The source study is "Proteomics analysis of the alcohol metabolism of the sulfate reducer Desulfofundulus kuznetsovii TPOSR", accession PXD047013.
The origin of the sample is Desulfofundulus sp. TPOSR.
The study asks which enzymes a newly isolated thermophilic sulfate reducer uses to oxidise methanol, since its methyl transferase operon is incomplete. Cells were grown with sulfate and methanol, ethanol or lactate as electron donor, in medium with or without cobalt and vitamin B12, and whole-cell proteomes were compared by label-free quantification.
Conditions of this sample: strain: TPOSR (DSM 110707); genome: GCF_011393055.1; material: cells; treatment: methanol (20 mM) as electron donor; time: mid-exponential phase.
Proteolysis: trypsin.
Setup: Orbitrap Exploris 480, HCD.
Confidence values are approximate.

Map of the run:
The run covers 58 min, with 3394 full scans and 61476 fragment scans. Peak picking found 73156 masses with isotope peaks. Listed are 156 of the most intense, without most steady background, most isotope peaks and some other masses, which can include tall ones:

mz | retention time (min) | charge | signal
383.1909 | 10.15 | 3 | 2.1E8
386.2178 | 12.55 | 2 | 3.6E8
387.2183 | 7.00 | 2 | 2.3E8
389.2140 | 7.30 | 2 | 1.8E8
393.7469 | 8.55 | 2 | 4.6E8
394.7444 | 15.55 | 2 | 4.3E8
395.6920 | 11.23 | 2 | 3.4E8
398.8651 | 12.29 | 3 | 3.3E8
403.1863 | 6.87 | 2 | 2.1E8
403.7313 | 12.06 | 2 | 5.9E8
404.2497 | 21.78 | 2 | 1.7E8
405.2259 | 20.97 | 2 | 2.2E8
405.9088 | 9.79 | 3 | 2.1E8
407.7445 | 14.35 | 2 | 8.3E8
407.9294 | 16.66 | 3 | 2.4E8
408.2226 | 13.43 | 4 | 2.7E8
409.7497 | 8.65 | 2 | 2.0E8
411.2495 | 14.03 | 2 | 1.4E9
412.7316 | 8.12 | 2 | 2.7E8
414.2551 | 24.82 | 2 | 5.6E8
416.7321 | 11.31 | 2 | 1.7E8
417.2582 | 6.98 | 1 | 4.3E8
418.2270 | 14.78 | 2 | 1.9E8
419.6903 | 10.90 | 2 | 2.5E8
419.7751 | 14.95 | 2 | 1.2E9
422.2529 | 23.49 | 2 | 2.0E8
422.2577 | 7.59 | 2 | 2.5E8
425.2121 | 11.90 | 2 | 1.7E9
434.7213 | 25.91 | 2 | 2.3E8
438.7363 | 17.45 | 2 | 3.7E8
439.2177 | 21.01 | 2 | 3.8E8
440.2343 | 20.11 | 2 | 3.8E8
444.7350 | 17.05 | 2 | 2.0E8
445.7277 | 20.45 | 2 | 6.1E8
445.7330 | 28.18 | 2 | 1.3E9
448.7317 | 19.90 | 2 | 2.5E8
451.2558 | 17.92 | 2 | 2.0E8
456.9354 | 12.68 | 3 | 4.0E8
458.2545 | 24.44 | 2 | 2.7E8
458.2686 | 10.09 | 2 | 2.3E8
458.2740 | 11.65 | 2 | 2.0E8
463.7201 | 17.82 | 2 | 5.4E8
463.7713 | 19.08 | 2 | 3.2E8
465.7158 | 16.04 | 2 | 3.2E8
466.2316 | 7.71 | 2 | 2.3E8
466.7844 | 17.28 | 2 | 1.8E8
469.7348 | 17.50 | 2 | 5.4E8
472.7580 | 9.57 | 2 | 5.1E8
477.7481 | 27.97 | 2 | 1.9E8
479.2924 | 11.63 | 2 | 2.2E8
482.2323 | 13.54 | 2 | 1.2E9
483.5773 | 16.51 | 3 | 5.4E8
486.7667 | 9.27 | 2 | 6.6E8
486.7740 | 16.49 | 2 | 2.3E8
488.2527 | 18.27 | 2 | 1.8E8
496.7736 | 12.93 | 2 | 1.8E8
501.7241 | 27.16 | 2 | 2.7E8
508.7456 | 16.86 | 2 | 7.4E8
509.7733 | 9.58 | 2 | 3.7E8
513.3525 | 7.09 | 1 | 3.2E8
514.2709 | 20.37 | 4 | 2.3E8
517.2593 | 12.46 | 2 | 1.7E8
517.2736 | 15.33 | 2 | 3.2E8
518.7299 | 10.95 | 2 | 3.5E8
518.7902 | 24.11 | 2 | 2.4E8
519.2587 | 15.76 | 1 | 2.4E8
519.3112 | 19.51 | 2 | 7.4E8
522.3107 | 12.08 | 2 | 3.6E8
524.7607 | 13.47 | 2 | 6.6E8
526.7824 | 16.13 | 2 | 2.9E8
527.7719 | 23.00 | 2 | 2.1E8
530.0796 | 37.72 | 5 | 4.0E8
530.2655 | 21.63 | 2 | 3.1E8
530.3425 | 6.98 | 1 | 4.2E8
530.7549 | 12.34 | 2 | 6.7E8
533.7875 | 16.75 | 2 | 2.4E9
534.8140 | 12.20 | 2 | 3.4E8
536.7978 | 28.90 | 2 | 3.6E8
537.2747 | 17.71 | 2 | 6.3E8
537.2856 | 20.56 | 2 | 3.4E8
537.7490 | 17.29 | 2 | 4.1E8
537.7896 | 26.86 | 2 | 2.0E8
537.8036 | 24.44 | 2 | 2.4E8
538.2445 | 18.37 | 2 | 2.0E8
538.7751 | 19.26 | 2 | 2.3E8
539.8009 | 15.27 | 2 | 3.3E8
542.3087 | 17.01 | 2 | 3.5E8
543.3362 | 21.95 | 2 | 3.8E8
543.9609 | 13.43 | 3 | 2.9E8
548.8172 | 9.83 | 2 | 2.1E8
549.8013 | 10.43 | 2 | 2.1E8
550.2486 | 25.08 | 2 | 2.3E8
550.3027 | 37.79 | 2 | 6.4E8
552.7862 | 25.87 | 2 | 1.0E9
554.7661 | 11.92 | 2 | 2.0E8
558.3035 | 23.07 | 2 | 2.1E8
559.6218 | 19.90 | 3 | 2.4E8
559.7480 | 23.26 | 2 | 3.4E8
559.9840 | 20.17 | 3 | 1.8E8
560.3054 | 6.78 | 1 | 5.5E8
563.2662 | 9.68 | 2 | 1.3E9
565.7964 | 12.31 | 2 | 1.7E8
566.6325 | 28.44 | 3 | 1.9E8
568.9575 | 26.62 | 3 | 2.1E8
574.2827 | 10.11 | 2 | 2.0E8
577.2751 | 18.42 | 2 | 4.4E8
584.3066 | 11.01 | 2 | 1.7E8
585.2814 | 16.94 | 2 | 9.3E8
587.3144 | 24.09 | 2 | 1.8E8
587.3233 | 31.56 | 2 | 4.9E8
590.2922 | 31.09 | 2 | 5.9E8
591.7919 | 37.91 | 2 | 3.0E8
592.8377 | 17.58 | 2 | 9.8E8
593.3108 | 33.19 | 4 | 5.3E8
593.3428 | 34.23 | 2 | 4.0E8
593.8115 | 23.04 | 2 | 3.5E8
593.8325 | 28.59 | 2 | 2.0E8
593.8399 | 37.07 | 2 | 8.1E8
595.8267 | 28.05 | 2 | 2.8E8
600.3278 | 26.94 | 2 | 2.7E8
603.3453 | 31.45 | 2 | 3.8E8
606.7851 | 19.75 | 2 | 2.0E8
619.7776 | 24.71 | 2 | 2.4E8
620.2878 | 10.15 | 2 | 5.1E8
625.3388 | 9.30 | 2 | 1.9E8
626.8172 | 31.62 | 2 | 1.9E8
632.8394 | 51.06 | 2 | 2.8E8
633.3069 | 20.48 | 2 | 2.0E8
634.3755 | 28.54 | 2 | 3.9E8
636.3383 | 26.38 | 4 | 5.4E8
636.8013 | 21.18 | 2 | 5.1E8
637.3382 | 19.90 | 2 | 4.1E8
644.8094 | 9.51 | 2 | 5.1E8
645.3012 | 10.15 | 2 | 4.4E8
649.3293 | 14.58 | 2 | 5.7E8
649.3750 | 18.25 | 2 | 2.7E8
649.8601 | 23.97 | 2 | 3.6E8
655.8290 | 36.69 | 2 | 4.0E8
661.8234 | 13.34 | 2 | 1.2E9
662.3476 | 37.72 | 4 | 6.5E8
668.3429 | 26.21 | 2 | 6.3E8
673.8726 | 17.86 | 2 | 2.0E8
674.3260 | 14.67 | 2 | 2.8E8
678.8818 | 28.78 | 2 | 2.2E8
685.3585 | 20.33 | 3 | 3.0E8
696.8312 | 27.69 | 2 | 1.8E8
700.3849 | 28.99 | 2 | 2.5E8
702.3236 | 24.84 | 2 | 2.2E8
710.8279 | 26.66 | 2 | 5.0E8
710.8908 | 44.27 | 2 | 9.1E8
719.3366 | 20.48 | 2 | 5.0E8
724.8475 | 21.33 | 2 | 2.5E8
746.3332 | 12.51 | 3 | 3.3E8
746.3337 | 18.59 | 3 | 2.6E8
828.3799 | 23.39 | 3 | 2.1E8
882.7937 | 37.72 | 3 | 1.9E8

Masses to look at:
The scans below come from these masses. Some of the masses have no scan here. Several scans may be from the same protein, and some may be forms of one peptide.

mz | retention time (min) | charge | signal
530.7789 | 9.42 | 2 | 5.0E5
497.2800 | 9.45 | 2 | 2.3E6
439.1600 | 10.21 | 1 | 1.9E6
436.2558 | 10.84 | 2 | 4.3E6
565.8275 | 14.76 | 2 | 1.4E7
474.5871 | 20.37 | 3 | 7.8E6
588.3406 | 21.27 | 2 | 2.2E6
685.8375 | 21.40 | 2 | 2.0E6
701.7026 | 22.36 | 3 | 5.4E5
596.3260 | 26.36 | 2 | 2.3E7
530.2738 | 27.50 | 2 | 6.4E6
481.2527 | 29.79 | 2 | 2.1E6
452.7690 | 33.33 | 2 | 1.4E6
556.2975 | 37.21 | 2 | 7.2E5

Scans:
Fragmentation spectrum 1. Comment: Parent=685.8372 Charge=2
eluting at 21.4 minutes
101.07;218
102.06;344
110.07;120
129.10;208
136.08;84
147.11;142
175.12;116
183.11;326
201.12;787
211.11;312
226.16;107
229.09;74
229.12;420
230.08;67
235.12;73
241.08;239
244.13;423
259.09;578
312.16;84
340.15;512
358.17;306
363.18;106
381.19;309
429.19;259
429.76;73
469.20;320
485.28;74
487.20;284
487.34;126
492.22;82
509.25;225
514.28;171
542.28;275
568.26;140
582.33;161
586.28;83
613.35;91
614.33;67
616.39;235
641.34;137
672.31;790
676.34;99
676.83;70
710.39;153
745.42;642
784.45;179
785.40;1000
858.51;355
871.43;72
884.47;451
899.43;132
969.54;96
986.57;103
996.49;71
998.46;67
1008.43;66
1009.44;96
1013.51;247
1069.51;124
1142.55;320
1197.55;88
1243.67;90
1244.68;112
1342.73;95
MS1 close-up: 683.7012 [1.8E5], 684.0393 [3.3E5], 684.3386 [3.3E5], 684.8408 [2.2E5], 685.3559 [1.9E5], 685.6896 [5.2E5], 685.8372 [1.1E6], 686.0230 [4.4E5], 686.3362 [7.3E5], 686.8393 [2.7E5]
Peptide: EVEEVLYQHPQ (99%)
From: Long-chain acyl-CoA synthetase (SAMN02745219_00613, A0A1M6CA25, Desulfofundulus thermosubterraneus)
Peak labels: 101.07 [Imm-Q], 102.06 [a1], 110.07 [Imm-H], 136.08 [Imm-Y], 201.12 [a2], 211.11 [b2-18], 229.12 [b2], 235.12 [int(HP)], 241.08 [int(EE-18)], 244.13 [y2], 259.09 [int(EE)], 340.15 [b3-18], 358.17 [b3], 363.18 [y3-18], 381.19 [y3], 429.19 [int(YQH)], 469.20 [b4-18], 487.20 [b4], 492.22 [y4-17], 509.25 [y4], 542.28 [int(LYQH)], 568.26 [b5-18], 586.28 [b5], 672.31 [y5], 676.83 [precursor-18(2+)], 785.40 [y6], 884.47 [y7], 996.49 [y8-17], 1013.51 [y8], 1142.55 [y9]

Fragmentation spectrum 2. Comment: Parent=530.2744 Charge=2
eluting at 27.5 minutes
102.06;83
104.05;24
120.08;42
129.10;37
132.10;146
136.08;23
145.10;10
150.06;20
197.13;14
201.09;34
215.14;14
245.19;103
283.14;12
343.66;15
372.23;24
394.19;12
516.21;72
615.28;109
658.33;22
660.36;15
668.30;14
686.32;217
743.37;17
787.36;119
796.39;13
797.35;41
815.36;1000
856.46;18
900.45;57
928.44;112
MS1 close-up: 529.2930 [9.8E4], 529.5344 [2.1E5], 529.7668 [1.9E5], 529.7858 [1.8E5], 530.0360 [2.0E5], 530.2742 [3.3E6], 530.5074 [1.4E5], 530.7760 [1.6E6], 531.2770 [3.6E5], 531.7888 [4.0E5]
Peptide: ERDDVAEIL (99%)
From: Long-chain acyl-CoA synthetase (SAMN02745219_00613, A0A1M6CA25, Desulfofundulus thermosubterraneus)
Peak labels: 102.06 [a1], 132.10 [y1], 201.09 [int(AE)], 245.19 [y2], 343.66 [b6(2+)], 516.21 [b4], 615.28 [b5], 668.30 [b6-18], 686.32 [b6], 787.36 [a7], 797.35 [b7-18], 815.36 [b7], 900.45 [a8], 928.44 [b8]

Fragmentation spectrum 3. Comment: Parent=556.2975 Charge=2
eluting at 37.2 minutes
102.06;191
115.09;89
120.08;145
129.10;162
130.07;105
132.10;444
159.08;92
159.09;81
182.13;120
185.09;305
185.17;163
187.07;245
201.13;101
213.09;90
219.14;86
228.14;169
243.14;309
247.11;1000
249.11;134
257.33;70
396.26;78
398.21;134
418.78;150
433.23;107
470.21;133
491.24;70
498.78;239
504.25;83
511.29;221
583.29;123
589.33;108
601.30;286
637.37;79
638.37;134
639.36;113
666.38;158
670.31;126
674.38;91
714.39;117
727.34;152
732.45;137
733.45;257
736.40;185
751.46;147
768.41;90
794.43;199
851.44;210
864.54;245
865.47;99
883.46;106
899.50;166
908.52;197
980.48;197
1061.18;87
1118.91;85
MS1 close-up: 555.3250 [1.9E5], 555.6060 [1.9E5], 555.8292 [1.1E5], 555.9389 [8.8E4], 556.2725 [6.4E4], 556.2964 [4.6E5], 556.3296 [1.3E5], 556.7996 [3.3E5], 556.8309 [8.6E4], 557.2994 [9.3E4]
Peptide: DPGKLPWGEL (99%)
From: Glyceraldehyde-3-phosphate dehydrogenase (SAMN02745219_00963, A0A1M6DLS5, Desulfofundulus thermosubterraneus)
Peak labels: 102.06 [Imm-E], 132.10 [y1], 159.09 [Imm-W], 185.09 [a2], 213.09 [b2], 243.14 [y2-18], 396.26 [int(PGKL)], 398.21 [b4], 470.21 [int(PWGE)], 498.78 [y9(2+)], 504.25 [y4], 511.29 [b5], 583.29 [y5-18], 601.30 [y5], 714.39 [y6], 794.43 [b7], 851.44 [b8], 899.50 [y8], 980.48 [b9]

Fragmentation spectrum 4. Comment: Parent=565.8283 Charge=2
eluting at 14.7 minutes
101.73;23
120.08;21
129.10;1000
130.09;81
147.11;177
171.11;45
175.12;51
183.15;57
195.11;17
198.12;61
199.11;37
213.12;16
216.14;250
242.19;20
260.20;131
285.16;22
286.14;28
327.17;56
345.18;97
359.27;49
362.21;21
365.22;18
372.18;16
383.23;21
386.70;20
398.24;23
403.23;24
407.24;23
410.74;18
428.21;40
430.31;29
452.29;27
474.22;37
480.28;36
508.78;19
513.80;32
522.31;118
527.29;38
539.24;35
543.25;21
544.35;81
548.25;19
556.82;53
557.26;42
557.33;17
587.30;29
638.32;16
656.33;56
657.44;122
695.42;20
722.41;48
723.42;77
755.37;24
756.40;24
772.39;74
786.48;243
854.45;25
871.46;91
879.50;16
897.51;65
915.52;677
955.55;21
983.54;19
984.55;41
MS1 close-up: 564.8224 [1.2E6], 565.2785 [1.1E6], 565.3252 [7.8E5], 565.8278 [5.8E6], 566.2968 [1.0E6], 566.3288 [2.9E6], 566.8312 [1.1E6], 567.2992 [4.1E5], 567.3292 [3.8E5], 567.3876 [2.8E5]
Peptide: SKEEINAVLK (99%)
From: a variant or close relative of Glyceraldehyde-3-phosphate dehydrogenase (SAMN02745219_00963, A0A1M6DLS5, Desulfofundulus thermosubterraneus)
Peak labels: 129.10 [y1-18], 130.09 [y1-17], 147.11 [y1], 171.11 [int(AV)], 198.12 [b2-18], 199.11 [b2-17], 216.14 [b2], 242.19 [y2-18], 260.20 [y2], 285.16 [int(NAV)], 327.17 [b3-18], 345.18 [b3], 359.27 [y3], 372.18 [int(EEI)], 386.70 [b7(2+)], 398.24 [int(INAV)], 428.21 [int(EINA)], 430.31 [y4], 474.22 [b4], 513.80 [y9-17(2+)], 522.31 [y9(2+)], 544.35 [y5], 556.82 [precursor-18(2+)], 587.30 [b5], 657.44 [y6], 755.37 [b7-17], 772.39 [b7], 786.48 [y7], 871.46 [b8], 897.51 [y8-18], 915.52 [y8], 984.55 [b9]

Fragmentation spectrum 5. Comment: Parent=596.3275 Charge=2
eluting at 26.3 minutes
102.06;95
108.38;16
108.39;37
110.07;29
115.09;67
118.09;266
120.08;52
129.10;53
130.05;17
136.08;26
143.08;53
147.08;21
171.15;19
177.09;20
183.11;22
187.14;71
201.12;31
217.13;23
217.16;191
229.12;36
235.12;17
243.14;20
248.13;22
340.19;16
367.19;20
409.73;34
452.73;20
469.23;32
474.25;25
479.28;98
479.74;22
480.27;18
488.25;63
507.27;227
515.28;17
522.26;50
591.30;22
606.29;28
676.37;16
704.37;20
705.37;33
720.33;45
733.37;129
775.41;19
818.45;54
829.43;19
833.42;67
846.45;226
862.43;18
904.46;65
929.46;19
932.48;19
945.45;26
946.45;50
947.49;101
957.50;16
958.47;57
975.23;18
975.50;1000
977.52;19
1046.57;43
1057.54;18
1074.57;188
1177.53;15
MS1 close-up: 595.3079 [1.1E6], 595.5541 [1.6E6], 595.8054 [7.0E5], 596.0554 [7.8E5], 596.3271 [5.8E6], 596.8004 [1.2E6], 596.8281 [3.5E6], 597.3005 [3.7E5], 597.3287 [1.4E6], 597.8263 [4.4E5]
Peptide: AALNHPELEVV (99%)
From: Glyceraldehyde-3-phosphate dehydrogenase (SAMN02745219_00963, A0A1M6DLS5, Desulfofundulus thermosubterraneus)
Peak labels: 102.06 [Imm-E], 110.07 [Imm-H], 115.09 [a2], 118.09 [y1], 143.08 [b2], 201.12 [int(EV-28)], 217.16 [y2], 229.12 [int(EV)], 235.12 [int(HP)], 243.14 [int(EL)], 340.19 [int(PEL)], 367.19 [b7(2+)], 469.23 [int(PELE)], 479.28 [a5], 488.25 [b9(2+)], 507.27 [b5], 705.37 [a7], 733.37 [b7], 818.45 [a8], 829.43 [b8-17], 846.45 [b8], 958.47 [b9-17], 975.50 [b9], 1046.57 [a10], 1057.54 [b10-17], 1074.57 [b10]

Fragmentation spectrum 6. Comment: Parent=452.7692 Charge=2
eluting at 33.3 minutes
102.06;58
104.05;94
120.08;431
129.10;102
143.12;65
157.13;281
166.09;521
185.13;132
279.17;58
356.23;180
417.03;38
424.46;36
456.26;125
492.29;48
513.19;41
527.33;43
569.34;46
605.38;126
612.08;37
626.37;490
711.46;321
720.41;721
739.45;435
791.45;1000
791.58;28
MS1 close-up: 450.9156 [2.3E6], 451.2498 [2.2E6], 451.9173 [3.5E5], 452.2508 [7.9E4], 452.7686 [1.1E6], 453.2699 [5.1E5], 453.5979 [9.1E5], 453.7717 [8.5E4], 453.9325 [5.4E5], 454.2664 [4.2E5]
Peptide: LAEVGRLF (95%)
From: Long-chain acyl-CoA synthetase (SAMN02745219_00613, A0A1M6CA25, Desulfofundulus thermosubterraneus)
Peak labels: 102.06 [Imm-E], 120.08 [Imm-F], 157.13 [a2], 166.09 [y1], 185.13 [b2], 279.17 [y2], 492.29 [y4], 626.37 [b6], 711.46 [a7], 720.41 [y6], 739.45 [b7], 791.45 [y7]

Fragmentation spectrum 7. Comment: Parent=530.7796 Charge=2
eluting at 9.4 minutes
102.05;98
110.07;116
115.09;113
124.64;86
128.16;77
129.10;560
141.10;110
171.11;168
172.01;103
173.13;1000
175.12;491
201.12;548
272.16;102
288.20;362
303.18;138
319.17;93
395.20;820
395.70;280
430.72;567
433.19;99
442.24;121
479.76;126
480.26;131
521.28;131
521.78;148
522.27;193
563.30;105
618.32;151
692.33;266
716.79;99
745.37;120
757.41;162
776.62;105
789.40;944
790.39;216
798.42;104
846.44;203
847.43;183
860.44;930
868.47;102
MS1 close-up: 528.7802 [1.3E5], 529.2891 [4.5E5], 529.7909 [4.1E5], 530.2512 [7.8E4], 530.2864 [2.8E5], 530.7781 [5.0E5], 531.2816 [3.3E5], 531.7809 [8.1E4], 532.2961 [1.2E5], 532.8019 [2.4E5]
Peptide: TVAPEEMKR (99%)
From: Threonine synthase (SAMN02745219_00187, A0A1M6ALV0, Desulfofundulus thermosubterraneus)
Peak labels: 102.05 [Imm-E], 171.11 [int(VA)], 173.13 [a2], 175.12 [y1], 201.12 [b2], 272.16 [b3], 395.20 [y6(2+)], 430.72 [y7(2+)], 480.26 [y8(2+)], 521.78 [precursor-18(2+)], 522.27 [precursor-17(2+)], 563.30 [y4], 692.33 [y5], 789.40 [y6], 860.44 [y7]

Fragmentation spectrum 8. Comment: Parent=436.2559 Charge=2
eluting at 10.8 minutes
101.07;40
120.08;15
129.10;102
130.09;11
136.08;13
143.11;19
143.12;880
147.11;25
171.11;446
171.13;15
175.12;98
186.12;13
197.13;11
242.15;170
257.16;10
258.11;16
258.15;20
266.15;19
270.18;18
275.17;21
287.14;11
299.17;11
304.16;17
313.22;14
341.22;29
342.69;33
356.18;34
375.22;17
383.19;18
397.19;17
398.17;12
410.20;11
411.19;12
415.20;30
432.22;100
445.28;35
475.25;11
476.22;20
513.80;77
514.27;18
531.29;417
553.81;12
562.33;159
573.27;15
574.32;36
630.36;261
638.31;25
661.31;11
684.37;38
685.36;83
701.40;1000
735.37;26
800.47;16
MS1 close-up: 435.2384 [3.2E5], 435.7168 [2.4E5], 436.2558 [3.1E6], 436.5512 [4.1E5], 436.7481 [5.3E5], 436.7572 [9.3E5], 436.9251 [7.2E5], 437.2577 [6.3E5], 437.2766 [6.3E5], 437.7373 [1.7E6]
Peptide: VAAVVDAAR (80%)
From: 4-hydroxy-3-methylbut-2-en-1-yl diphosphate synthase (flavodoxin) (ispG, A0A1M6B485, Desulfofundulus thermosubterraneus), if the peptide is right
Peak labels: 143.12 [a2], 171.11 [b2], 175.12 [y1], 242.15 [b3], 258.11 [int(DAA)], 266.15 [y5(2+)], 270.18 [int(AVV)], 313.22 [a4], 341.22 [b4], 342.69 [y7-17(2+)], 415.20 [y4-17], 432.22 [y4], 514.27 [y5-17], 531.29 [y5], 630.36 [y6], 684.37 [y7-17], 701.40 [y7]

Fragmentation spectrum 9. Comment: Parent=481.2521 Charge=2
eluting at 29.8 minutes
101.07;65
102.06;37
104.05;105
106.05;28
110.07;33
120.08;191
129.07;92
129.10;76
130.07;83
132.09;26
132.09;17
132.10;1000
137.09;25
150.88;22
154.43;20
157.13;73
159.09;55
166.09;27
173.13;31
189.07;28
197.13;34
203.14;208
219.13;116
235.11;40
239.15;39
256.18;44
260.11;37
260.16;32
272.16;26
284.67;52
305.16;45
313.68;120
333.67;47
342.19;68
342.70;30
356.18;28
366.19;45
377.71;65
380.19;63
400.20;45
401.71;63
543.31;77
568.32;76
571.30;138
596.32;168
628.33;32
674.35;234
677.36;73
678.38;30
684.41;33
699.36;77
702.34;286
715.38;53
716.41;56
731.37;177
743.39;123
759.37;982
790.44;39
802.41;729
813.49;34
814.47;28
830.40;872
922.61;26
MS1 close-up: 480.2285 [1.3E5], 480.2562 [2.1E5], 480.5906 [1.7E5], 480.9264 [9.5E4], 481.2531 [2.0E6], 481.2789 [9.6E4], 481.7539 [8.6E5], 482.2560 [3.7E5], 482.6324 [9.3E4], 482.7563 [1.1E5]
Peptide: VREWMGAL (98%)
From: Threonine synthase (SAMN02745219_00187, A0A1M6ALV0, Desulfofundulus thermosubterraneus)
Peak labels: 101.07 [int(GA-28)], 102.06 [Imm-E], 104.05 [Imm-M], 129.07 [int(GA)], 132.10 [y1], 159.09 [Imm-W], 189.07 [int(MG)], 203.14 [y2], 239.15 [b2-17], 256.18 [b2], 260.11 [int(MGA)], 260.16 [y3], 380.19 [b6(2+)], 543.31 [a4], 571.30 [b4], 674.35 [a5], 702.34 [b5], 731.37 [a6], 759.37 [b6], 802.41 [a7], 830.40 [b7]

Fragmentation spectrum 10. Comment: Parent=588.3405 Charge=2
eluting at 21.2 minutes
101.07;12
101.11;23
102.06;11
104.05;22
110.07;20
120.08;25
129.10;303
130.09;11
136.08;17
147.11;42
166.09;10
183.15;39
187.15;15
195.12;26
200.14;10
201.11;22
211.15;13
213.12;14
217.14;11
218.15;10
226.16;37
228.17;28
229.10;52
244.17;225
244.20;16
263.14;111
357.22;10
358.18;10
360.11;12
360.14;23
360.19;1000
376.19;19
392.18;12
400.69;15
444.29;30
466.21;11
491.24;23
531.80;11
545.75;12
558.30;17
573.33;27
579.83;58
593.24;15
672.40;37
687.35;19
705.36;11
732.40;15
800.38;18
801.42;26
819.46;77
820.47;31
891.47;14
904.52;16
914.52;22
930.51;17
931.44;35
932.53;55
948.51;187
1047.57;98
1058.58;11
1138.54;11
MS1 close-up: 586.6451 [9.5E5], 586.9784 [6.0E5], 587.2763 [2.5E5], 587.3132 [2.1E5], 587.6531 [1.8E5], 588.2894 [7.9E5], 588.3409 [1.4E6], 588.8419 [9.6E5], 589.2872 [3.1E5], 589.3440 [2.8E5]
Peptide: KVEFVESLPK (99%)
From: Medium-chain acyl-CoA synthetase (SAMN02745219_03185, A0A1M6LLG2, Desulfofundulus thermosubterraneus)
Peak labels: 101.11 [a1], 102.06 [Imm-E], 120.08 [Imm-F], 129.10 [y1-18], 130.09 [y1-17], 147.11 [y1], 211.15 [b2-17], 226.16 [y2-18], 228.17 [b2], 244.17 [y2], 357.22 [b3], 358.18 [b6-17(2+)], 376.19 [int(VEF)], 444.29 [y4], 573.33 [y5], 579.83 [precursor-17(2+)], 672.40 [y6], 732.40 [b6], 801.42 [b7-18], 819.46 [y7], 904.52 [a8], 914.52 [b8-18], 930.51 [y8-18], 932.53 [b8], 948.51 [y8], 1047.57 [y9]

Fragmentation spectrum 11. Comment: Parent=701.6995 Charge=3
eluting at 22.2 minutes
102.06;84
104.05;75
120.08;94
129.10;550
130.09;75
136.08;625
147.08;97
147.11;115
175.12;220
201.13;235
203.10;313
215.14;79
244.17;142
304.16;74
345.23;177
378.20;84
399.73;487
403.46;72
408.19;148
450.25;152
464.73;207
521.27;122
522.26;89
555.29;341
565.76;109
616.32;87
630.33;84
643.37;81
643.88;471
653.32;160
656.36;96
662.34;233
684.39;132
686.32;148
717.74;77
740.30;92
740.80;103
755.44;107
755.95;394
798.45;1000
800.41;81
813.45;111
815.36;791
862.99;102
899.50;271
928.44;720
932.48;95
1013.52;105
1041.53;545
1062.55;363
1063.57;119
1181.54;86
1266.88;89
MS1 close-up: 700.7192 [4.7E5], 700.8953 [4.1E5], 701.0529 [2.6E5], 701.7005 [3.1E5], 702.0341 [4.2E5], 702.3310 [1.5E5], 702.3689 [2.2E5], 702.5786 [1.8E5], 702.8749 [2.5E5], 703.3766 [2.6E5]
Relative to scan 2, this peptide measures about 1043.54 Da heavier. The peaks in common include scan 2's b6, b7 and b8.
Peptide: ERDDVAEILYTPGNTGKPK (90%)
From: Long-chain acyl-CoA synthetase (SAMN02745219_00613, A0A1M6CA25, Desulfofundulus thermosubterraneus)
Peak labels: 102.06 [a1], 129.10 [y1-18], 130.09 [y1-17], 136.08 [Imm-Y], 147.11 [y1], 244.17 [y2], 399.73 [y8(2+)], 408.19 [b7(2+)], 450.25 [y9(2+)], 464.73 [b8(2+)], 521.27 [b9(2+)], 555.29 [int(PGNTGK)], 653.32 [b11(2+)], 686.32 [b6], 798.45 [y8], 815.36 [b7], 899.50 [y9], 928.44 [b8], 1041.53 [b9], 1062.55 [y10]

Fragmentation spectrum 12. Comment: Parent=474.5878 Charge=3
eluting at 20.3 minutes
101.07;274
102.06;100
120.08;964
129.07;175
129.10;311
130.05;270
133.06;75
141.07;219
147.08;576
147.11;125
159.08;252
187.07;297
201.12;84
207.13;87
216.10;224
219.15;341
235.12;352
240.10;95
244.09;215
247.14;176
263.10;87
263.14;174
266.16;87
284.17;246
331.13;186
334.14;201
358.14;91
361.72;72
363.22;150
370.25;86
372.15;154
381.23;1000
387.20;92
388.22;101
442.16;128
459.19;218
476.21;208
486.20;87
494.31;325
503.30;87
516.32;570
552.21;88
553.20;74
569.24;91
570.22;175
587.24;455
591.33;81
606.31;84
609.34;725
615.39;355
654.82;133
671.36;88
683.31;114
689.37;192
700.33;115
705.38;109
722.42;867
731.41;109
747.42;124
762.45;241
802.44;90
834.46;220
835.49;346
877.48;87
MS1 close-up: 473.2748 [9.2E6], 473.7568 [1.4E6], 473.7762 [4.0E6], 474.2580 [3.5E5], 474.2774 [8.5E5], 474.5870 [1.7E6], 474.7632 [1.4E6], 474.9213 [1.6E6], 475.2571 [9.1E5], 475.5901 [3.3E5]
Peptide: TNDQQILDLPHK (99%)
From: Glyceraldehyde-3-phosphate dehydrogenase (SAMN02745219_00963, A0A1M6DLS5, Desulfofundulus thermosubterraneus)
Peak labels: 101.07 [Imm-Q], 129.10 [y1-18], 147.11 [y1], 216.10 [b2], 266.16 [y2-18], 284.17 [y2], 331.13 [b3], 358.14 [int(NDQ)], 361.72 [y6(2+)], 363.22 [y3-18], 381.23 [y3], 442.16 [b4-17], 459.19 [b4], 486.20 [int(NDQQ)], 494.31 [y4], 569.24 [b5-18], 570.22 [b5-17], 587.24 [b5], 591.33 [y5-18], 609.34 [y5], 683.31 [b6-17], 700.33 [b6], 722.42 [y6], 835.49 [y7]

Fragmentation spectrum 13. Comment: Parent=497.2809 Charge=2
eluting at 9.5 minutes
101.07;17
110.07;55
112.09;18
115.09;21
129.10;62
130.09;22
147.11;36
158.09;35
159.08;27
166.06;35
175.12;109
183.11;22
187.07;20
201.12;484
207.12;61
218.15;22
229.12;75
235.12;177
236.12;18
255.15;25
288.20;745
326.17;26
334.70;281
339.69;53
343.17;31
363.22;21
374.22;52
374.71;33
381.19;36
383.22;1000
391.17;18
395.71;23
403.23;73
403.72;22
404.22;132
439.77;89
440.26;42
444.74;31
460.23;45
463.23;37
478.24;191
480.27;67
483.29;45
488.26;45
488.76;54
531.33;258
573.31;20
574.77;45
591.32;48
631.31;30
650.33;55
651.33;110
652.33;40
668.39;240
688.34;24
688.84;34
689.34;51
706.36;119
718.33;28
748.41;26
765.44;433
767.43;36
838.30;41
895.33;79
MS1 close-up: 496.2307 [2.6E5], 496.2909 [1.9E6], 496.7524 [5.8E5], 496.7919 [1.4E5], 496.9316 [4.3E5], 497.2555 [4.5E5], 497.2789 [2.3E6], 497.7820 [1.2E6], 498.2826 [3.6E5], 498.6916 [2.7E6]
Peptide: DLPHKDLR (99%)
From: Glyceraldehyde-3-phosphate dehydrogenase (SAMN02745219_00963, A0A1M6DLS5, Desulfofundulus thermosubterraneus)
Peak labels: 110.07 [Imm-H], 112.09 [Imm-R-17], 158.09 [y1-17], 175.12 [y1], 201.12 [a2], 207.12 [int(PH-28)], 229.12 [b2], 235.12 [int(PH)], 236.12 [int(PH) 13C], 288.20 [y2], 326.17 [b3], 334.70 [y5(2+)], 363.22 [int(PHK)], 374.22 [y6-18(2+)], 374.71 [y6-17(2+)], 381.19 [int(HKD)], 383.22 [y6(2+)], 403.23 [y3], 439.77 [y7(2+)], 478.24 [int(PHKD)], 488.76 [precursor-17(2+)], 531.33 [y4], 668.39 [y5], 688.34 [b6-18], 706.36 [b6], 765.44 [y6]

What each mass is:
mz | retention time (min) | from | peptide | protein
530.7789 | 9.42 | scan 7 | TVAPEEMKR | Threonine synthase (A0A1M6ALV0)
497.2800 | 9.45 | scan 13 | DLPHKDLR | Glyceraldehyde-3-phosphate dehydrogenase (A0A1M6DLS5)
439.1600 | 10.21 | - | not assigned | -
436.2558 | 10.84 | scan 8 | VAAVVDAAR (uncertain) | ispG, if the peptide is right
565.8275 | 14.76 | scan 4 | SKEEINAVLK | a variant or close relative of Glyceraldehyde-3-phosphate dehydrogenase (A0A1M6DLS5)
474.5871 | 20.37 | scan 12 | TNDQQILDLPHK | Glyceraldehyde-3-phosphate dehydrogenase (A0A1M6DLS5)
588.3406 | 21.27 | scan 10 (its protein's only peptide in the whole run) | KVEFVESLPK | Medium-chain acyl-CoA synthetase (A0A1M6LLG2) (rests on one peptide)
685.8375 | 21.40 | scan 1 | EVEEVLYQHPQ | Long-chain acyl-CoA synthetase (A0A1M6CA25)
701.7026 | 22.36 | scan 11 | ERDDVAEILYTPGNTGKPK | Long-chain acyl-CoA synthetase (A0A1M6CA25)
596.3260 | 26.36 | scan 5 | AALNHPELEVV | Glyceraldehyde-3-phosphate dehydrogenase (A0A1M6DLS5)
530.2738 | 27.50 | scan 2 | ERDDVAEIL | Long-chain acyl-CoA synthetase (A0A1M6CA25)
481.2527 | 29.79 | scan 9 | VREWMGAL | Threonine synthase (A0A1M6ALV0)
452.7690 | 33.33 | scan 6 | LAEVGRLF | Long-chain acyl-CoA synthetase (A0A1M6CA25)
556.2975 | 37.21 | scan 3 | DPGKLPWGEL | Glyceraldehyde-3-phosphate dehydrogenase (A0A1M6DLS5)

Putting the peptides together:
- Scans 1, 2, 6 and 11: 4 peptides of Long-chain acyl-CoA synthetase (SAMN02745219_00613, A0A1M6CA25, Desulfofundulus thermosubterraneus). These scans cover residues 7-14, 157-175 and 419-429 of its 514 residues.
- Scans 3, 4, 5, 12 and 13: 5 peptides of Glyceraldehyde-3-phosphate dehydrogenase (SAMN02745219_00963, A0A1M6DLS5, Desulfofundulus thermosubterraneus) or of its close relatives.
- Scans 7 and 9: 2 peptides of Threonine synthase (SAMN02745219_00187, A0A1M6ALV0, Desulfofundulus thermosubterraneus). These scans cover residues 345-352 and 483-491 of its 501 residues.